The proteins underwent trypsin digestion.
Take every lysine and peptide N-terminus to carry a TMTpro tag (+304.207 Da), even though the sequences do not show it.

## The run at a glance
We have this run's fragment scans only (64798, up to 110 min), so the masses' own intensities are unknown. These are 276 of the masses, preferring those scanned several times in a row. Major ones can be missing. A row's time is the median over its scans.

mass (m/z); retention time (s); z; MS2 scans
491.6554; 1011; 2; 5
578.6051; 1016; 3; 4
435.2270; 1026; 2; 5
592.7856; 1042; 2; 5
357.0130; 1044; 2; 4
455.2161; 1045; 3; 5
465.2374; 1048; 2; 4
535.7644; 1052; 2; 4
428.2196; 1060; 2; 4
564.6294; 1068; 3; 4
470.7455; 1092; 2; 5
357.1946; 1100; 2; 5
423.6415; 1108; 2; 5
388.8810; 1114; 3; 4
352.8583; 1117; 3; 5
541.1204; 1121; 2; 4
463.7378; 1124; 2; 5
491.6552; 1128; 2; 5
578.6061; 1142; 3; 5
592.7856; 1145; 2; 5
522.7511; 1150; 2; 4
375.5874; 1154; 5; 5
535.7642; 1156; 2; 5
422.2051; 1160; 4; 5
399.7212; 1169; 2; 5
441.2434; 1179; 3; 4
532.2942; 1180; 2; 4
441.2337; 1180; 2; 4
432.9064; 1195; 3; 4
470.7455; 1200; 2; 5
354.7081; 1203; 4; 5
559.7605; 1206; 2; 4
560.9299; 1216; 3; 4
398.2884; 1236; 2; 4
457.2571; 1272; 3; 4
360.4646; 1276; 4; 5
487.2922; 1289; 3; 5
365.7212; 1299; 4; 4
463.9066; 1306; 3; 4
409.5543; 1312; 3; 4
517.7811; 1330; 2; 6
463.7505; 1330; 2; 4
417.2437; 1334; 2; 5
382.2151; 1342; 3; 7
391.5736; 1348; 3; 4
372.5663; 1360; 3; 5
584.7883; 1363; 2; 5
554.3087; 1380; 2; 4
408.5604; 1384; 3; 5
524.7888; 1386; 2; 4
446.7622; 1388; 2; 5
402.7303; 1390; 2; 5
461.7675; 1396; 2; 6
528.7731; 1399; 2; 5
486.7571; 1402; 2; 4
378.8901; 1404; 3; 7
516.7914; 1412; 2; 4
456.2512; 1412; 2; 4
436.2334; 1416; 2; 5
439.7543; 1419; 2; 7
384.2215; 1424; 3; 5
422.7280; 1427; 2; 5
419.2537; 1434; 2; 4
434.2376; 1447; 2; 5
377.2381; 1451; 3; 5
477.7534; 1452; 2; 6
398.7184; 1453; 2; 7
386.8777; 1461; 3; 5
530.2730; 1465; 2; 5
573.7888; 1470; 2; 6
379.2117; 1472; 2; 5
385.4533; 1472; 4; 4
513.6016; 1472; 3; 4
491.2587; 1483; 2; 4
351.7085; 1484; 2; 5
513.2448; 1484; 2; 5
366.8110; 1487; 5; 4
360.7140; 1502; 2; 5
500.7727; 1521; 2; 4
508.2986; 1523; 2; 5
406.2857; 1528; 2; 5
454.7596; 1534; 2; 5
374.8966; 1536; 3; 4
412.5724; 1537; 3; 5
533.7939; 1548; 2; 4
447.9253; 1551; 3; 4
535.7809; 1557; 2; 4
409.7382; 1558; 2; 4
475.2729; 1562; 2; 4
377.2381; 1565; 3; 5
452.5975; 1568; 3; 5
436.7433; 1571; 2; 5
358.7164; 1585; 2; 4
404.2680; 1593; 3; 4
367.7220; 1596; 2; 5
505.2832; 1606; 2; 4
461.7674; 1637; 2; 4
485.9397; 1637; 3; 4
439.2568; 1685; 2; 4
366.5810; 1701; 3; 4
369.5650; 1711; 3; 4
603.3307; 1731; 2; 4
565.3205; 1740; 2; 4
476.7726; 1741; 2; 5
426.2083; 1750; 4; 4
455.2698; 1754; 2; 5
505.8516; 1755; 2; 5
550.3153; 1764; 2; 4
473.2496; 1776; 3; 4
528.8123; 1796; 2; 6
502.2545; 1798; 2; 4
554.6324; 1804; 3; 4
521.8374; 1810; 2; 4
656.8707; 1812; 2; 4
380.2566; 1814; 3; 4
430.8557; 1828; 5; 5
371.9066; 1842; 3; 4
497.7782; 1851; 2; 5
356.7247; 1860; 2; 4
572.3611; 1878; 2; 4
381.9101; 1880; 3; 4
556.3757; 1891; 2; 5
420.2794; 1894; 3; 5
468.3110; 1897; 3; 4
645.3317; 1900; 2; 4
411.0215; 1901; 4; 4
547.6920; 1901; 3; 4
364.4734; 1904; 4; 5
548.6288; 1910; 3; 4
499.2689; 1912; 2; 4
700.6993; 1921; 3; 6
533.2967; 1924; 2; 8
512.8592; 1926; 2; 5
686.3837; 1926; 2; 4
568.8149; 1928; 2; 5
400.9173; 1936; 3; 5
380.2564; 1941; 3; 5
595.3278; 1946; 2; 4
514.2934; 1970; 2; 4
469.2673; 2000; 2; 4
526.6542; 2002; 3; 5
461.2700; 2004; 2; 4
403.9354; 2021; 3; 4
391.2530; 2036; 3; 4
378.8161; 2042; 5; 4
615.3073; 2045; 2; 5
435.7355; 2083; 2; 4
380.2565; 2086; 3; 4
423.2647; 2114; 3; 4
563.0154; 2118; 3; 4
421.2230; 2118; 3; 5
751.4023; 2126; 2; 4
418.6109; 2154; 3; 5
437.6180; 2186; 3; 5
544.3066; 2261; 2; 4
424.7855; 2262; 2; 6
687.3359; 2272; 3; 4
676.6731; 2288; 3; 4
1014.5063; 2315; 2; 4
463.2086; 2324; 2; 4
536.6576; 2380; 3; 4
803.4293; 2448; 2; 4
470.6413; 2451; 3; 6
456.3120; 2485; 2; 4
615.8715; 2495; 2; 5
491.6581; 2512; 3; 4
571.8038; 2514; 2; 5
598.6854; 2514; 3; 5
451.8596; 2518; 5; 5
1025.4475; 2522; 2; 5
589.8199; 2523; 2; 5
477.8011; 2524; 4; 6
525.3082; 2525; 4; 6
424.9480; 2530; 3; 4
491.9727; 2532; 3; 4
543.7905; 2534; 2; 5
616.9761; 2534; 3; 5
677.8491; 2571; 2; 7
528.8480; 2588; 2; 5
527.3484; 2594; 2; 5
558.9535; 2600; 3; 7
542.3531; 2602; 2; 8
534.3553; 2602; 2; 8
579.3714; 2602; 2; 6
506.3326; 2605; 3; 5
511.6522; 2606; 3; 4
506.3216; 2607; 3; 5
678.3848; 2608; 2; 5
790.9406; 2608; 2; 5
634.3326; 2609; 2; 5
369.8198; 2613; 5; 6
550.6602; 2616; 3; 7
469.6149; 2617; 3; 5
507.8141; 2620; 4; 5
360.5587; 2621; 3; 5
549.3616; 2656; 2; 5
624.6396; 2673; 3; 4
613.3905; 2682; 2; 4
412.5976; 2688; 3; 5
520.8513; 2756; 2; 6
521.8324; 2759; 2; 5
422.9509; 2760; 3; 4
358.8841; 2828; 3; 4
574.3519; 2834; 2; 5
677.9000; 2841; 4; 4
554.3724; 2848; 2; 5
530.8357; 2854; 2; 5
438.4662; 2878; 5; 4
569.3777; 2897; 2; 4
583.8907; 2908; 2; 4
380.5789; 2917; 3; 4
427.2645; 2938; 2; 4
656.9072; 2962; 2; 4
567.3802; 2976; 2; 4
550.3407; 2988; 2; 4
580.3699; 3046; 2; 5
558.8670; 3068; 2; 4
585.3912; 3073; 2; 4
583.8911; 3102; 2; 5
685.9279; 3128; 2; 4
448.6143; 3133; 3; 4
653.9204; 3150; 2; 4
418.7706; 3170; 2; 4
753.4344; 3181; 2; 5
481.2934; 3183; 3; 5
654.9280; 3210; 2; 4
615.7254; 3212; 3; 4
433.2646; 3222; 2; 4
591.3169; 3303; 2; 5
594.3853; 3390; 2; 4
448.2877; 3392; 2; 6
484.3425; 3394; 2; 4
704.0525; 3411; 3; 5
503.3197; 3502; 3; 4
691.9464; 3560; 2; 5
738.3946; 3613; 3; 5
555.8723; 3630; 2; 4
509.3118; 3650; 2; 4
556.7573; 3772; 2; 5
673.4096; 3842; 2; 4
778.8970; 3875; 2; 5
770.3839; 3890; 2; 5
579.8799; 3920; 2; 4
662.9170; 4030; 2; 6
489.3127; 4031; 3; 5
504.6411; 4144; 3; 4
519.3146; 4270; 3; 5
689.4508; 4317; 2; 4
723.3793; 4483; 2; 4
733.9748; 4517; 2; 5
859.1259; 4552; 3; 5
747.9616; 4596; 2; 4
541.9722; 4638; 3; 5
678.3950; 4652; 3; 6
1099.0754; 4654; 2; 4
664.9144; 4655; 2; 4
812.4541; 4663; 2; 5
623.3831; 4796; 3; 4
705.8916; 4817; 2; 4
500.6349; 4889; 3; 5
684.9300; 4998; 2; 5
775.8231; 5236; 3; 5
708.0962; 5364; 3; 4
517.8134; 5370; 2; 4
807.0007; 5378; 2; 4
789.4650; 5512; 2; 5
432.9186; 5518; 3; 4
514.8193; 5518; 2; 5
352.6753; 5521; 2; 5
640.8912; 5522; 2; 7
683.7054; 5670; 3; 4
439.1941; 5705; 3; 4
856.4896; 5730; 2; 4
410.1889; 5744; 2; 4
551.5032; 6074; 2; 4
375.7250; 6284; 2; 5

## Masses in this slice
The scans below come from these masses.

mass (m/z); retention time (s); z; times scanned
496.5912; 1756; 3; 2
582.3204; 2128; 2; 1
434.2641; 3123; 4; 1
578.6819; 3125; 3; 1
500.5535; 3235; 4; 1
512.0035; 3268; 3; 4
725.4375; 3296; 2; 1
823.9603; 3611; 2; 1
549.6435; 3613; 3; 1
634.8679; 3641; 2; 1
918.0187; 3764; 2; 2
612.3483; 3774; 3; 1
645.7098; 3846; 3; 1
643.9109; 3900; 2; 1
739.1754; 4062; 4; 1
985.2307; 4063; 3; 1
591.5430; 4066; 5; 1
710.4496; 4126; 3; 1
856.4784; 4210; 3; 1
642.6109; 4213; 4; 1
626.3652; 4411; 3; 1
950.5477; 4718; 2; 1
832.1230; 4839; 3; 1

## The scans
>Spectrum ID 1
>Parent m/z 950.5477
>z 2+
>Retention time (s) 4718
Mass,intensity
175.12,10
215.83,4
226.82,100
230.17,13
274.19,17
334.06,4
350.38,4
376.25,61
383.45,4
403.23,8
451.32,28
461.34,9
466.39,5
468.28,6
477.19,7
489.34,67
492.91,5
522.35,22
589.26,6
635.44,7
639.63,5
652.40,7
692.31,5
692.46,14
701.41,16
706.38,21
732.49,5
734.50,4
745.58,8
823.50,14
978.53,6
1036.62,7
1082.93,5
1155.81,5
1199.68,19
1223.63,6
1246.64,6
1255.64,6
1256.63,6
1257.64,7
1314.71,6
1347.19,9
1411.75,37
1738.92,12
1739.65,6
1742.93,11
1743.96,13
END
Assignment: AIPN[Deamidated]YNVMGLAK
Reliability: high, 99%
Fragment assignments:
  451.32 y(1)
  522.35 y(2)
  635.44 y(3)
  692.46 y(4)
  823.50 y(5)
  1036.62 y(7)
  1199.68 y(8)
  1314.71 y(9)
  1411.75 y(10)
  706.38 y(10)++
  376.25 b(1)
  489.34 b(2)
  701.41 b(4)
  978.53 b(6)
  461.34 a(2)
  589.26 int(PN[Deamidated]YNV)

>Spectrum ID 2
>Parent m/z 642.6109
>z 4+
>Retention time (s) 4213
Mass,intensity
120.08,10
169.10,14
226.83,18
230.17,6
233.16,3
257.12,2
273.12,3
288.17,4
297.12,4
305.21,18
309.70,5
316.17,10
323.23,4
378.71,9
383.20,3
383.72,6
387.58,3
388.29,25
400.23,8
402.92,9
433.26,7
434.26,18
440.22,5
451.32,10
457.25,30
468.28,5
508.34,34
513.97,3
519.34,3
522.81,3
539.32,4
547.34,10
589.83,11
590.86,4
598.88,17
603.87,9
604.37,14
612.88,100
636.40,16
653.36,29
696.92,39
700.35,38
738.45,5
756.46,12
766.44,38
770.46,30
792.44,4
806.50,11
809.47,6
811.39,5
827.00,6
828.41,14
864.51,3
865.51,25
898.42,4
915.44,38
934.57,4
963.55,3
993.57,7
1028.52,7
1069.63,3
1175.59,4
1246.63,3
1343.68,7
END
Assignment: EIGSTKPAFISQGWGPQR
Reliability: high, 99%
Fragment assignments:
  400.23 y(3)
  457.25 y(4)
  700.35 y(6)
  828.41 y(7)
  915.44 y(8)
  1028.52 y(9)
  1175.59 y(10)
  1246.63 y(11)
  1343.68 y(12)
  434.26 b(1)
  547.34 b(2)
  604.37 b(3)
  792.44 b(5)
  612.88 b(6)++
  696.92 b(8)++
  770.46 b(9)++
  827.00 b(10)++
  383.20 y(3)-NH3
  440.22 y(4)-NH3
  811.39 y(7)-NH3
  898.42 y(8)-NH3
  603.87 b(6)-H2O++
  519.34 a(2)
  169.10 int(PA)
  273.12 int(SQG)
  316.17 int(PAF)
  120.08 F immonium
  305.21 cleaved tag
Likely also present: YANLVQQGLQGK, charge 3, m/z 643.05; its peaks: y(1) 451.32, y(2) 508.34, b(2) 539.32, y(3) 636.40, b(3) 653.36, b(4) 766.44, y(5) 806.50, b(5) 865.51, y(6) 934.57, b(6) 993.57

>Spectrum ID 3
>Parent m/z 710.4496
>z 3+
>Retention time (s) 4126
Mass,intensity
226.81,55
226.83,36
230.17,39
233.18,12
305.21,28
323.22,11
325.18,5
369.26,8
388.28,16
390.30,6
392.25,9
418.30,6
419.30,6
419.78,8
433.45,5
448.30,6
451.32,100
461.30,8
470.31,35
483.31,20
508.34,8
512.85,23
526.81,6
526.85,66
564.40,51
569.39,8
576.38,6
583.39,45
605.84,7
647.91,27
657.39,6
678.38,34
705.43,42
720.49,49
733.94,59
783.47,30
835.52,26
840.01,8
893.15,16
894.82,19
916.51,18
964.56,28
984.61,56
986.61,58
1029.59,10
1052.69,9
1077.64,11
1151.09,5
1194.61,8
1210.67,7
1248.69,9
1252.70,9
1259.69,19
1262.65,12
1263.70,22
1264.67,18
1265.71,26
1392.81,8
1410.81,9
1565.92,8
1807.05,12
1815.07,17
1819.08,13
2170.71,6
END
Assignment: KTTLIEN[Deamidated]GVLK
Reliability: high, 99%
Fragment assignments:
  451.32 y(1)
  564.40 y(2)
  720.49 y(4)
  835.52 y(5)
  964.56 y(6)
  1077.64 y(7)
  1392.81 y(10)
  369.26 b(1)++
  419.78 b(2)++
  470.31 b(3)++
  1052.69 b(4)
  526.85 b(4)++
  583.39 b(5)++
  647.91 b(6)++
  705.43 b(7)++
  733.94 b(8)++
  1565.92 b(9)
  783.47 b(9)++
  840.01 b(10)++
  461.30 b(3)-H2O++
  305.21 cleaved tag

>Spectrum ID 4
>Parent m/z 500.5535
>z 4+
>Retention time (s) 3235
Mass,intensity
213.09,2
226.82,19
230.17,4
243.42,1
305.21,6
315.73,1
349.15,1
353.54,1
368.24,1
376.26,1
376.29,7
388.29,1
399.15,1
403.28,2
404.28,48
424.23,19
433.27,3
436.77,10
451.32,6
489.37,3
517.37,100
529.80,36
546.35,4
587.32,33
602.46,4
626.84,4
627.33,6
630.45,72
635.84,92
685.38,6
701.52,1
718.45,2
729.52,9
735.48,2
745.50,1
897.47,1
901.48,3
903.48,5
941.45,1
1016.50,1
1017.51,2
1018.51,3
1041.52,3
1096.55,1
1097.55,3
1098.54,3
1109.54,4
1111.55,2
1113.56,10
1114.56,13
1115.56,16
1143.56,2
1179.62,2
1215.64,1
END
Assignment: VIIVPDGEHAGKR
Reliability: high, 99%
Fragment assignments:
  735.48 y(4)
  368.24 y(4)++
  436.77 y(5)++
  529.80 y(7)++
  353.54 y(7)+++
  587.32 y(8)++
  635.84 y(9)++
  424.23 y(9)+++
  685.38 y(10)++
  404.28 b(1)
  517.37 b(2)
  630.45 b(3)
  729.52 b(4)
  718.45 y(4)-NH3
  626.84 y(9)-H2O++
  627.33 y(9)-NH3++
  376.29 a(1)
  489.37 a(2)
  602.46 a(3)
  701.52 a(4)
  213.09 int(PD)
  399.15 int(PDGE)
  305.21 cleaved tag

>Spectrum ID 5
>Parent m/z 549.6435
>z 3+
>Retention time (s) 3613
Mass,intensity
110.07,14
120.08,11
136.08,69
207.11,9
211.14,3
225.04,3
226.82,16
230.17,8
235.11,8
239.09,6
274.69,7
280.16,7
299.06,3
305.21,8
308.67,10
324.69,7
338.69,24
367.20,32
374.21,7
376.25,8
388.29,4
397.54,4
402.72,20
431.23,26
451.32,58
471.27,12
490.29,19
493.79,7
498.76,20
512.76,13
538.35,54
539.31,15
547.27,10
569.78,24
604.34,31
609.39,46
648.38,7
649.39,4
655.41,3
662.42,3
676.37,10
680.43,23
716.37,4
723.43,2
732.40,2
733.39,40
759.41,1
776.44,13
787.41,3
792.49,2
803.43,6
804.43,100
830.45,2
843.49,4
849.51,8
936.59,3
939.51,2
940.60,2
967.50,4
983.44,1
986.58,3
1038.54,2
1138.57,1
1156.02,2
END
Assignment: ANWGAYAASK
Reliability: high, 99%
Fragment assignments:
  451.32 y(1)
  538.35 y(2)
  609.39 y(3)
  680.43 y(4)
  843.49 y(5)
  376.25 b(1)
  490.29 b(2)
  676.37 b(3)
  733.39 b(4)
  804.43 b(5)
  967.50 b(6)
  662.42 y(4)-H2O
  716.37 b(4)-NH3
  787.41 b(5)-NH3
  648.38 a(3)
  776.44 a(5)
  939.51 a(6)
  207.11 int(AY-CO)
  235.11 int(AY)
  136.08 Y immonium
  305.21 cleaved tag

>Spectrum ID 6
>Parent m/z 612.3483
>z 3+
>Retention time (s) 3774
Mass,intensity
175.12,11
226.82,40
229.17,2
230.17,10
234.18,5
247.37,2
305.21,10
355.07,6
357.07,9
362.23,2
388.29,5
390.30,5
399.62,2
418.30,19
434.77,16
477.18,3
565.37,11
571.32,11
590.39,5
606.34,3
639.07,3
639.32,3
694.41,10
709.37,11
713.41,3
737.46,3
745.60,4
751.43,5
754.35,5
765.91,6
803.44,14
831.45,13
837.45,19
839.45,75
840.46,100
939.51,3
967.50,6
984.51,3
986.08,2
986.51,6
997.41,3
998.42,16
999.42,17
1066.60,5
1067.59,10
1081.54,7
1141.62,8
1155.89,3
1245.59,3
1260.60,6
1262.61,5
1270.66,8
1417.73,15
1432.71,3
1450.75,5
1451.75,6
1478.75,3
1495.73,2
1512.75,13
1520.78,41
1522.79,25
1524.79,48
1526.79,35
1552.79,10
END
Assignment: LFEGSENFKR
Reliability: high, 99%
Fragment assignments:
  175.12 y(1)
  434.77 y(4)++
  1141.62 y(7)
  571.32 y(7)++
  1270.66 y(8)
  1417.73 y(9)
  709.37 y(9)++
  418.30 b(1)
  565.37 b(2)
  694.41 b(3)
  751.43 b(4)
  967.50 b(6)
  1081.54 b(7)
  590.39 y(2)-NH3
  737.46 y(3)-NH3
  1066.60 y(6)-H2O
  1067.59 y(6)-NH3
  390.30 a(1)
  939.51 a(6)
  606.34 precursor-H2O+++
  305.21 cleaved tag

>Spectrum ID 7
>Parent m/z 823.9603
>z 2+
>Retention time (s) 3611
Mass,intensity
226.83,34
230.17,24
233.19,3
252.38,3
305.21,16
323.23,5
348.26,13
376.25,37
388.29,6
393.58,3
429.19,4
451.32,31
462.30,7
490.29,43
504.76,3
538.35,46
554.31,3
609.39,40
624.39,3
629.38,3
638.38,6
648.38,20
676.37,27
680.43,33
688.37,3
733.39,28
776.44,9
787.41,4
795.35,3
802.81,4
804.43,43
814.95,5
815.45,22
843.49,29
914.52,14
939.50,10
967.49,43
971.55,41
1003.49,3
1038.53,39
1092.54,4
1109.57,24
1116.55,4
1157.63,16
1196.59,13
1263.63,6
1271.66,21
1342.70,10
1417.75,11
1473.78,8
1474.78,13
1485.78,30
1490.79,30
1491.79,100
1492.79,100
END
The same neutral mass as scan 5, in a different charge state and at about the same time. Shared peaks include that scan's b(4), b(5), b(6), y(1), y(2), y(3), y(4) and y(5).
Assignment: ANWGAYAASK
Reliability: high, 99%
Fragment assignments:
  451.32 y(1)
  538.35 y(2)
  609.39 y(3)
  680.43 y(4)
  843.49 y(5)
  914.52 y(6)
  971.55 y(7)
  1157.63 y(8)
  1271.66 y(9)
  376.25 b(1)
  490.29 b(2)
  676.37 b(3)
  733.39 b(4)
  804.43 b(5)
  967.49 b(6)
  1038.53 b(7)
  1109.57 b(8)
  1196.59 b(9)
  787.41 b(5)-NH3
  1092.54 b(8)-NH3
  348.26 a(1)
  462.30 a(2)
  648.38 a(3)
  776.44 a(5)
  939.50 a(6)
  815.45 precursor-NH3++
  429.19 int(NWGA)
  305.21 cleaved tag

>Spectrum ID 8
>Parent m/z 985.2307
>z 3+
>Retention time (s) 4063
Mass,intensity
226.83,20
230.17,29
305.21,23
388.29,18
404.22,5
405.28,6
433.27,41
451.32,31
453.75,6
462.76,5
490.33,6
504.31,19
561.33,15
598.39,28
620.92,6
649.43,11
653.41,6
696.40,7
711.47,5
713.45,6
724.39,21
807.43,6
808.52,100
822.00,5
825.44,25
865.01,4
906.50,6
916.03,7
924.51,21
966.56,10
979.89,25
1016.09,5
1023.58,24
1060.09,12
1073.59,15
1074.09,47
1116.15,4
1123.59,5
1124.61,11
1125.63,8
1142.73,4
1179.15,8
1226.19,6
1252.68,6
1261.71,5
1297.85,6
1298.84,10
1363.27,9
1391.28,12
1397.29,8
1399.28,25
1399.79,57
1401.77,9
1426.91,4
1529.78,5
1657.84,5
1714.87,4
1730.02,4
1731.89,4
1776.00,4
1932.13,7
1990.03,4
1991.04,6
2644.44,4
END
Assignment: QAGYTVVTTSSEQGKPLFK
Reliability: high, 99%
Fragment assignments:
  451.32 y(1)
  598.39 y(2)
  711.47 y(3)
  808.52 y(4)
  620.92 y(5)++
  1297.85 y(6)
  649.43 y(6)++
  713.45 y(7)++
  865.01 y(10)++
  433.27 b(1)
  504.31 b(2)
  561.33 b(3)
  724.39 b(4)
  825.44 b(5)
  924.51 b(6)
  1023.58 b(7)
  1073.59 b(15)++
  807.43 b(5)-H2O
  906.50 b(6)-H2O
  405.28 a(1)
  696.40 a(4)
  490.33 int(GK)
  305.21 cleaved tag

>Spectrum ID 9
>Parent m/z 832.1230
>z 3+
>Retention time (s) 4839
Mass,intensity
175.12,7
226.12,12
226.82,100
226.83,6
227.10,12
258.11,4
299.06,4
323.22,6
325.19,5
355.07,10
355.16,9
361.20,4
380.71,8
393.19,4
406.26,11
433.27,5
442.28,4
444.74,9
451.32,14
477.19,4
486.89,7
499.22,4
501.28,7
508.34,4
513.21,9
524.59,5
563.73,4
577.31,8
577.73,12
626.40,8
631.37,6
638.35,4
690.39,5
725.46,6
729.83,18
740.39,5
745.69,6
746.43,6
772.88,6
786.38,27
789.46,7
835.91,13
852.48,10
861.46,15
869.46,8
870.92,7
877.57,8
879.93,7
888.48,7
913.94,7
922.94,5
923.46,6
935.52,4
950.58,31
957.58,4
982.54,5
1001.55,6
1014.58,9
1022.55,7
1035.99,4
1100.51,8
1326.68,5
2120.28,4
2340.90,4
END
Assignment: TPGAEQLIMNLSGGNQQK
Reliability: fairly high, 90%
Fragment assignments:
  451.32 y(1)
  935.52 y(6)
  1022.55 y(7)
  406.26 b(1)
  631.37 b(4)
  888.48 b(6)
  1001.55 b(7)

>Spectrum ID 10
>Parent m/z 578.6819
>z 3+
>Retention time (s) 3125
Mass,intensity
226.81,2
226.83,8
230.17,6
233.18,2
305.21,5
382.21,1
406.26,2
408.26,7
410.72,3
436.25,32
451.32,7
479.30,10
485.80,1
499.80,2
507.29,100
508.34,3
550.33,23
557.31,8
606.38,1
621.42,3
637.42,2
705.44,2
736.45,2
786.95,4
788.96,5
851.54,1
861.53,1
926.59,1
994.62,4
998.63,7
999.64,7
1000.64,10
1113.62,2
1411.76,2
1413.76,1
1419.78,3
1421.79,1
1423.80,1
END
Assignment: RVGMLHDIGK
Reliability: fairly high, 90%
Fragment assignments:
  451.32 y(1)
  508.34 y(2)
  621.42 y(3)
  736.45 y(4)
  861.53 b(5)
  499.80 b(6)++
  1113.62 b(7)
  557.31 b(7)++
  305.21 cleaved tag

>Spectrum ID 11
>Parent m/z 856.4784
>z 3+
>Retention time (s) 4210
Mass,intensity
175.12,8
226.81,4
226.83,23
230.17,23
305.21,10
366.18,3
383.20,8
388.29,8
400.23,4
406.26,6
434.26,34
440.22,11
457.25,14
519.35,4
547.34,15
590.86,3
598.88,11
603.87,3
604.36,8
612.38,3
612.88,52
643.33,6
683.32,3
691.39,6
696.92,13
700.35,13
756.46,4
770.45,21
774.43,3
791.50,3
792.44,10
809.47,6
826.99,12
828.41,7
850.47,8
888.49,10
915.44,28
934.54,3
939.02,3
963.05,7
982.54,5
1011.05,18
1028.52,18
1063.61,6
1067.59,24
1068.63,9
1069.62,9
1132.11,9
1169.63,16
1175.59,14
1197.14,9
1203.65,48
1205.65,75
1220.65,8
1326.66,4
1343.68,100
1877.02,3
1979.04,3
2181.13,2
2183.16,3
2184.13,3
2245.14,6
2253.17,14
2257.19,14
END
Same neutral mass as scan 2, in a different charge state and at about the same time. Recurring here: that scan's y(3), y(4), y(6), y(7), y(8), y(9), y(10) and y(12).
Assignment: EIGSTKPAFISQGWGPQR
Reliability: high, 99%
Fragment assignments:
  175.12 y(1)
  400.23 y(3)
  457.25 y(4)
  643.33 y(5)
  700.35 y(6)
  828.41 y(7)
  915.44 y(8)
  1028.52 y(9)
  1175.59 y(10)
  1343.68 y(12)
  888.49 y(13)++
  939.02 y(14)++
  982.54 y(15)++
  1011.05 y(16)++
  1067.59 y(17)++
  434.26 b(1)
  547.34 b(2)
  604.36 b(3)
  691.39 b(4)
  792.44 b(5)
  612.88 b(6)++
  696.92 b(8)++
  770.45 b(9)++
  826.99 b(10)++
  934.54 b(12)++
  963.05 b(13)++
  383.20 y(3)-NH3
  440.22 y(4)-NH3
  683.32 y(6)-NH3
  1326.66 y(12)-NH3
  774.43 b(5)-H2O
  603.87 b(6)-H2O++
  406.26 a(1)
  519.35 a(2)
  850.47 precursor-H2O+++
  305.21 cleaved tag

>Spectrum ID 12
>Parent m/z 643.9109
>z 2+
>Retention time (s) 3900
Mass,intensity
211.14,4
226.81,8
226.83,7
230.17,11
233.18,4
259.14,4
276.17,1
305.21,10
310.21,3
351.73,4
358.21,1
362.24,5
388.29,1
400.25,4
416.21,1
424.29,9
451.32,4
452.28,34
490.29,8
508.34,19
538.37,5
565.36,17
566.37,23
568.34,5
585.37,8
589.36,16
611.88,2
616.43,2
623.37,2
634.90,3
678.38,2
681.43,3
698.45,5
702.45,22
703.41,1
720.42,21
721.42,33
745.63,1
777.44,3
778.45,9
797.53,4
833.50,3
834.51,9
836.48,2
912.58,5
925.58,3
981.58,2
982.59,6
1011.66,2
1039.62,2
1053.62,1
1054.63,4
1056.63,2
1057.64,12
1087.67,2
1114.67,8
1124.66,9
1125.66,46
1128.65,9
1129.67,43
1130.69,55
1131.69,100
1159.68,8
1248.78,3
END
Assignment: GQVLPLVTR
Reliability: fairly high, 90%
Fragment assignments:
  276.17 y(2)
  585.37 y(5)
  698.45 y(6)
  797.53 y(7)
  925.58 y(8)
  362.24 b(1)
  490.29 b(2)
  589.36 b(3)
  702.45 b(4)
  912.58 b(6)
  1011.66 b(7)
  259.14 y(2)-NH3
  358.21 y(3)-NH3
  568.34 y(5)-NH3
  681.43 y(6)-NH3
  634.90 precursor-H2O++
  305.21 cleaved tag

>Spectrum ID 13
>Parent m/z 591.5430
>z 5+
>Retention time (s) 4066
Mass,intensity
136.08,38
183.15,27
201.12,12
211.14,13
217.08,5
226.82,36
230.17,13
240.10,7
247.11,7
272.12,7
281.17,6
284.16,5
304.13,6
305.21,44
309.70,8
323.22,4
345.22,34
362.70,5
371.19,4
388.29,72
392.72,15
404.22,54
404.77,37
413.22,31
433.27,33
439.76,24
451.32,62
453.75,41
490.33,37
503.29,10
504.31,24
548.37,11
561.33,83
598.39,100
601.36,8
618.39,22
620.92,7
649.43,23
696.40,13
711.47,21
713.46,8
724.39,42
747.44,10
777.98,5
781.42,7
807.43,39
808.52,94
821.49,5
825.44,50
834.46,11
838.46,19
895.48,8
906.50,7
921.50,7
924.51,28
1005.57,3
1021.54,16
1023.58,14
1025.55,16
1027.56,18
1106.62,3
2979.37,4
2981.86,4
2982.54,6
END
The same neutral mass as scan 8, at another charge and at about the same time. The peaks in common include scan 8's b(7), y(1), y(2), y(3), y(4), y(5)++, y(6)++ and y(7)++.
Assignment: QAGYTVVTTSSEQGKPLFK
Reliability: high, 99%
Fragment assignments:
  451.32 y(1)
  598.39 y(2)
  711.47 y(3)
  808.52 y(4)
  404.77 y(4)++
  620.92 y(5)++
  649.43 y(6)++
  713.46 y(7)++
  777.98 y(8)++
  821.49 y(9)++
  433.27 b(1)
  504.31 b(2)
  561.33 b(3)
  724.39 b(4)
  825.44 b(5)
  924.51 b(6)
  1023.58 b(7)
  807.43 b(5)-H2O
  906.50 b(6)-H2O
  1005.57 b(7)-H2O
  1106.62 b(8)-H2O
  696.40 a(4)
  183.15 int(PL-CO)
  201.12 int(TV)
  211.14 int(PL)
  217.08 int(SE)
  490.33 int(GK)
  618.39 int(QGK)
  136.08 Y immonium
  305.21 cleaved tag

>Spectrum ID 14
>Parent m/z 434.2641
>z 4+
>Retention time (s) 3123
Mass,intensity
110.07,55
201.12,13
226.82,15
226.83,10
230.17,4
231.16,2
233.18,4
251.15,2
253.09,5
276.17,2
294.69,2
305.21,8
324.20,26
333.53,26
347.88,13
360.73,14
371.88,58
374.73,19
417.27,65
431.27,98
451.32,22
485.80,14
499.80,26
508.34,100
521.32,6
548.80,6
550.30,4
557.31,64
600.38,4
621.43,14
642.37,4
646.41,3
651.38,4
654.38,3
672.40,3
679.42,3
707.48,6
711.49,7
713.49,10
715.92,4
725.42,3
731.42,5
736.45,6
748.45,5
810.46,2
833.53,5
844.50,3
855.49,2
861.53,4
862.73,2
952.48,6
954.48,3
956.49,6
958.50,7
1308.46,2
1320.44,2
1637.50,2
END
The same neutral mass as scan 10, in a different charge state and at about the same time. Recurring here: scan 10's b(5), b(6)++, b(7)++, y(1), y(2), y(3) and y(4).
Assignment: RVGMLHDIGK
Reliability: high, 99%
Fragment assignments:
  451.32 y(1)
  508.34 y(2)
  621.43 y(3)
  736.45 y(4)
  231.16 b(1)++
  748.45 b(4)
  374.73 b(4)++
  861.53 b(5)
  431.27 b(5)++
  499.80 b(6)++
  333.53 b(6)+++
  557.31 b(7)++
  371.88 b(7)+++
  642.37 b(9)++
  600.38 b(3)-NH3
  731.42 b(4)-NH3
  844.50 b(5)-NH3
  548.80 b(7)-NH3++
  833.53 a(5)
  251.15 int(LH)
  253.09 int(HD)
  110.07 H immonium
  305.21 cleaved tag

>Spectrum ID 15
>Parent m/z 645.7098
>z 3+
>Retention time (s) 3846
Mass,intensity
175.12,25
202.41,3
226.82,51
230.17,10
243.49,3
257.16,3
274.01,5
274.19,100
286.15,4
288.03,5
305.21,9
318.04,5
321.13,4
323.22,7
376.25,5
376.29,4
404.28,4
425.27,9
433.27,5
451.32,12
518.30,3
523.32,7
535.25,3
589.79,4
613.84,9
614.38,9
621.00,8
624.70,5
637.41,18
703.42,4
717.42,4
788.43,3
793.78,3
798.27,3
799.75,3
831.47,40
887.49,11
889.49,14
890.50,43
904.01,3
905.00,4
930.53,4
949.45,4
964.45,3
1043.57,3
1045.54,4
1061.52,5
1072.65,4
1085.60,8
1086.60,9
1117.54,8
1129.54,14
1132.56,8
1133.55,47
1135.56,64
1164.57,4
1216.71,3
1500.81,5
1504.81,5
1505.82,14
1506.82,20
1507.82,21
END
Assignment: AFLGRPVTGQTLDVR isolated at M+1
Reliability: medium, 65%
Fragment assignments:
  175.12 y(1)
  274.19 y(2)
  788.43 y(7)
  1085.60 y(10)
  376.25 b(1)
  523.32 b(2)
  425.27 b(5)++
  257.16 y(2)-NH3
  305.21 cleaved tag
  1086.60 y(10) 13C

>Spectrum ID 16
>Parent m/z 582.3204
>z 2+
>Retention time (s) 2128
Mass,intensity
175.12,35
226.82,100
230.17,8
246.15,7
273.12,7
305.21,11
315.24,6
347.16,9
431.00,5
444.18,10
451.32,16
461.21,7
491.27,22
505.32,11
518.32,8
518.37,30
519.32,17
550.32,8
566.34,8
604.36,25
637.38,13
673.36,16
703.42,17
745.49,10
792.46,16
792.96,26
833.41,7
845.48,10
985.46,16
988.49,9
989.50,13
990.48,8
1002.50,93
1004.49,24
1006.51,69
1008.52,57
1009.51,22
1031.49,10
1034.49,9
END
Assignment: GEIVNGDR
Reliability: medium, 75%
Fragment assignments:
  175.12 y(1)
  347.16 y(3)
  461.21 y(4)
  673.36 y(6)
  491.27 b(2)
  604.36 b(3)
  703.42 b(4)
  273.12 y(2)-NH3
  444.18 y(4)-NH3
  305.21 cleaved tag

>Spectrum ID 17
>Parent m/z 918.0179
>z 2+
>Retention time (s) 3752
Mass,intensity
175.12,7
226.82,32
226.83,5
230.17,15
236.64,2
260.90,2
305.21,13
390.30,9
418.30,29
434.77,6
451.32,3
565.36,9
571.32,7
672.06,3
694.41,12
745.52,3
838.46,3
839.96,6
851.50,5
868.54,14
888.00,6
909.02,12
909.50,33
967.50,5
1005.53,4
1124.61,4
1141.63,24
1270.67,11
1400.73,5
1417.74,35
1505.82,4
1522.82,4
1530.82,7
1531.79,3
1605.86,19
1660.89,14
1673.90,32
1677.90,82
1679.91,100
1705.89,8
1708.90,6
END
Same neutral mass as scan 6, in a different charge state and at about the same time. Recurring here: scan 6's b(2), b(3), b(6), y(1), y(7), y(7)++, y(8) and y(9).
Assignment: LFEGSENFKR
Reliability: high, 99%
Fragment assignments:
  175.12 y(1)
  868.54 y(4)
  1141.63 y(7)
  571.32 y(7)++
  1270.67 y(8)
  1417.74 y(9)
  418.30 b(1)
  565.36 b(2)
  694.41 b(3)
  838.46 b(5)
  967.50 b(6)
  851.50 y(4)-NH3
  1124.61 y(7)-NH3
  390.30 a(1)
  909.02 precursor-H2O++
  909.50 precursor-NH3++
  305.21 cleaved tag

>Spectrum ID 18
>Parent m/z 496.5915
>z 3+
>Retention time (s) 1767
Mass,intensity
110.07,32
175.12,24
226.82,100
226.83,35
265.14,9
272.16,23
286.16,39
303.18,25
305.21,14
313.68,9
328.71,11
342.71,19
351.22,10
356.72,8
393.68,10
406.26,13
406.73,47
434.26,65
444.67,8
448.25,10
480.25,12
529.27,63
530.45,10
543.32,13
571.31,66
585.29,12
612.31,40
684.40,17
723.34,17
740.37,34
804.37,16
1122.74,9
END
Assignment: EHLQM[Oxidation]PEQR
Reliability: high, 99%
Fragment assignments:
  175.12 y(1)
  303.18 y(2)
  529.27 y(4)
  265.14 y(4)++
  804.37 y(6)
  434.26 b(1)
  571.31 b(2)
  286.16 b(2)++
  684.40 b(3)
  342.71 b(3)++
  406.73 b(4)++
  480.25 b(5)++
  612.31 y(5)-CH4SO
  740.37 y(6)-CH4SO
  393.68 y(6)-H2O++
  406.26 a(1)
  543.32 a(2)
  110.07 H immonium
  305.21 cleaved tag

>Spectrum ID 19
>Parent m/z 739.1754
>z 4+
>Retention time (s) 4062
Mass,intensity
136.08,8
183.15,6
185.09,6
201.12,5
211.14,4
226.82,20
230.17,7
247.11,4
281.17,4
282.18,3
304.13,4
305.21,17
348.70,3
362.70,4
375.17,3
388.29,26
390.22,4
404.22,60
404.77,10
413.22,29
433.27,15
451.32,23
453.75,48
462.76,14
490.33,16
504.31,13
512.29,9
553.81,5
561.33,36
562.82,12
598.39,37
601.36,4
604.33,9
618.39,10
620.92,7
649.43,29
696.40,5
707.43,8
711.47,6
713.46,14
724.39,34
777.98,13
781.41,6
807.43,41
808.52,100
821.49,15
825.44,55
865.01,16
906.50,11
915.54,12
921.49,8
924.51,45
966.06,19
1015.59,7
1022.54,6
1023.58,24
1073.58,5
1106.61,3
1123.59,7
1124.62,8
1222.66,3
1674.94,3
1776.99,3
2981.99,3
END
The same neutral mass as scan 8, at another charge and at about the same time. Recurring here: that scan's y(1), y(2), y(3), y(4), y(5)++, y(6)++, y(7)++ and y(10)++.
Assignment: QAGYTVVTTSSEQGKPLFK
Reliability: high, 99%
Fragment assignments:
  451.32 y(1)
  598.39 y(2)
  711.47 y(3)
  808.52 y(4)
  404.77 y(4)++
  620.92 y(5)++
  649.43 y(6)++
  713.46 y(7)++
  777.98 y(8)++
  821.49 y(9)++
  865.01 y(10)++
  915.54 y(11)++
  966.06 y(12)++
  1015.59 y(13)++
  433.27 b(1)
  504.31 b(2)
  561.33 b(3)
  724.39 b(4)
  825.44 b(5)
  924.51 b(6)
  1023.58 b(7)
  1124.62 b(8)
  1073.58 b(15)++
  807.43 b(5)-H2O
  906.50 b(6)-H2O
  1106.61 b(8)-H2O
  696.40 a(4)
  183.15 int(PL-CO)
  201.12 int(TV)
  211.14 int(PL)
  490.33 int(GK)
  618.39 int(QGK)
  136.08 Y immonium
  305.21 cleaved tag

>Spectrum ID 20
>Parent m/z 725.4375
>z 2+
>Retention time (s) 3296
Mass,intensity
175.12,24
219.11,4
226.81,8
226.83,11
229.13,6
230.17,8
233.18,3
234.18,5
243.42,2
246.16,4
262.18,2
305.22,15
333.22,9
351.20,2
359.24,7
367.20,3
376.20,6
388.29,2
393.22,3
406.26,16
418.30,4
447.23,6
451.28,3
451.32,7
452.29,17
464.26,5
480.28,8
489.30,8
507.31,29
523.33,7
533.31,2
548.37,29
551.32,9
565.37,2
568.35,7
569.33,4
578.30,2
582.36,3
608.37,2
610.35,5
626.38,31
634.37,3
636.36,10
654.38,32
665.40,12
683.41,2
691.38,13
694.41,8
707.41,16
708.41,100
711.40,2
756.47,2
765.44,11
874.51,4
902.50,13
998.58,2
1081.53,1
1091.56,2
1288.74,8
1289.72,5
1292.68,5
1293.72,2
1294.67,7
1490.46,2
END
Assignment: FLEAHPK
Reliability: high, 98%
Fragment assignments:
  451.32 y(1)
  548.37 y(2)
  756.47 y(4)
  452.29 b(1)
  565.37 b(2)
  694.41 b(3)
  765.44 b(4)
  902.50 b(5)
  874.51 a(5)

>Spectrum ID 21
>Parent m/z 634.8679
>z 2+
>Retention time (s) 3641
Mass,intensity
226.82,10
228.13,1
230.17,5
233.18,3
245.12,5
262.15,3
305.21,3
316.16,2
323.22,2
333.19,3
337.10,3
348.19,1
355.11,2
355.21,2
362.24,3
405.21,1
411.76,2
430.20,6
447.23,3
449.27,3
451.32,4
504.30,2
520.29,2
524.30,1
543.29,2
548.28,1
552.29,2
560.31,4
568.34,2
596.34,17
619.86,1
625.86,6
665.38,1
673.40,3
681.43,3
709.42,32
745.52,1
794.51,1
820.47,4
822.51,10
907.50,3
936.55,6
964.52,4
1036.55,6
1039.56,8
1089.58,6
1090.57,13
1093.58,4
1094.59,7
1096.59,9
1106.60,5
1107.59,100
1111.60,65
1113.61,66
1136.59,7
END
Assignment: GSFLINASR
Reliability: high, 99%
Fragment assignments:
  262.15 y(2)
  333.19 y(3)
  447.23 y(4)
  560.31 y(5)
  673.40 y(6)
  820.47 y(7)
  907.50 y(8)
  362.24 b(1)
  449.27 b(2)
  596.34 b(3)
  709.42 b(4)
  822.51 b(5)
  936.55 b(6)
  245.12 y(2)-NH3
  316.16 y(3)-NH3
  430.20 y(4)-NH3
  543.29 y(5)-NH3
  568.34 a(3)
  681.43 a(4)
  794.51 a(5)
  625.86 precursor-H2O++
  348.19 int(SFL)
  305.21 cleaved tag

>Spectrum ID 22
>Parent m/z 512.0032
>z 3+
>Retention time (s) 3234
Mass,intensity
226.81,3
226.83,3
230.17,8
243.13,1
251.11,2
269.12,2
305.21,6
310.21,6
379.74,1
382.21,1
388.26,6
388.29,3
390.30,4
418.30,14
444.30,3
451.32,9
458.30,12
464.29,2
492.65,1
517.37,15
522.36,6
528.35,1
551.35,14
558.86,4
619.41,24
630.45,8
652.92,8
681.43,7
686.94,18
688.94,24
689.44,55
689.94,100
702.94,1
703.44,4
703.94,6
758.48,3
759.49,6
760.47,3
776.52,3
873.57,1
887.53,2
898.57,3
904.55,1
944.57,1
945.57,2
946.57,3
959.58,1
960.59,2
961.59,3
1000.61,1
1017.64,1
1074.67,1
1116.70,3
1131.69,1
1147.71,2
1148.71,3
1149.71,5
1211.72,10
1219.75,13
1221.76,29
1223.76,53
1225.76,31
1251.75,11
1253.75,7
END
Assignment: IVIERPAK
Reliability: high, 99%
Fragment assignments:
  451.32 y(1)
  522.36 y(2)
  619.41 y(3)
  310.21 y(3)++
  388.26 y(4)++
  904.55 y(5)
  1017.64 y(6)
  1116.70 y(7)
  558.86 y(7)++
  418.30 b(1)
  517.37 b(2)
  630.45 b(3)
  759.49 b(4)
  458.30 b(5)++
  758.48 y(4)-NH3
  379.74 y(4)-NH3++
  887.53 y(5)-NH3
  1000.61 y(6)-NH3
  898.57 b(5)-NH3
  390.30 a(1)
  305.21 cleaved tag

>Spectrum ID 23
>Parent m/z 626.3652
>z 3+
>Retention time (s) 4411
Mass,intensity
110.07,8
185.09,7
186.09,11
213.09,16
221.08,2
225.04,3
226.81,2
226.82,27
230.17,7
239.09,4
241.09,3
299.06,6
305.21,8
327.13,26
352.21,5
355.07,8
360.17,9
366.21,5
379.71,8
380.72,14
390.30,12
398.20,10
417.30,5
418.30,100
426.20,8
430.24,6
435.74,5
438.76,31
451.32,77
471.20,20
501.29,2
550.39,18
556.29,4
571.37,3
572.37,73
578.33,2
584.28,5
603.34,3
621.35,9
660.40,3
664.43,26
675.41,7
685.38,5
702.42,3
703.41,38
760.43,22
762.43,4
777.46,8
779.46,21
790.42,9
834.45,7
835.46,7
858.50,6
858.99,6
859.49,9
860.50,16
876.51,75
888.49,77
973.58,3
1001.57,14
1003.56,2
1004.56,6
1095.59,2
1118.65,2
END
Assignment: LPGMGQIPDNVK
Reliability: high, 99%
Fragment assignments:
  451.32 y(1)
  550.39 y(2)
  664.43 y(3)
  779.46 y(4)
  876.51 y(5)
  438.76 y(5)++
  418.30 b(1)
  572.37 b(3)
  703.41 b(4)
  760.43 b(5)
  888.49 b(6)
  1001.57 b(7)
  762.43 y(4)-NH3
  858.50 y(5)-H2O
  859.49 y(5)-NH3
  430.24 y(5)-NH3++
  390.30 a(1)
  675.41 a(4)
  860.50 a(6)
  973.58 a(7)
  185.09 int(PD-CO)
  186.09 int(GQ)
  213.09 int(PD)
  327.13 int(PDN)
  426.20 int(PDNV)
  471.20 int(PGMGQ)
  584.28 int(PGMGQI)
  305.21 cleaved tag

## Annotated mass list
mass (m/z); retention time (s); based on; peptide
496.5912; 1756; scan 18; EHLQM[Oxidation]PEQR
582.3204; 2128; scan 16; GEIVNGDR (uncertain)
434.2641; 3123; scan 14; RVGMLHDIGK
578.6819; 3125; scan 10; RVGMLHDIGK
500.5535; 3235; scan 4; VIIVPDGEHAGKR
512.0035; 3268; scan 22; IVIERPAK
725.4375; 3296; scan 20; FLEAHPK
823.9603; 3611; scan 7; ANWGAYAASK
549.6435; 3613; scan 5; ANWGAYAASK
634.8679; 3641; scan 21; GSFLINASR
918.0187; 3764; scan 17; LFEGSENFKR
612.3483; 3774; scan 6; LFEGSENFKR
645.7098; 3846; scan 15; AFLGRPVTGQTLDVR isolated at M+1 (uncertain)
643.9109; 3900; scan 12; GQVLPLVTR
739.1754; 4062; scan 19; QAGYTVVTTSSEQGKPLFK
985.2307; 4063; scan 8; QAGYTVVTTSSEQGKPLFK
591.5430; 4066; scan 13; QAGYTVVTTSSEQGKPLFK
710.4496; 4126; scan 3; KTTLIEN[Deamidated]GVLK
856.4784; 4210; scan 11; EIGSTKPAFISQGWGPQR
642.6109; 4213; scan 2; EIGSTKPAFISQGWGPQR
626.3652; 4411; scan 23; LPGMGQIPDNVK
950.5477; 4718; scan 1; AIPN[Deamidated]YNVMGLAK
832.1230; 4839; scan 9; TPGAEQLIMNLSGGNQQK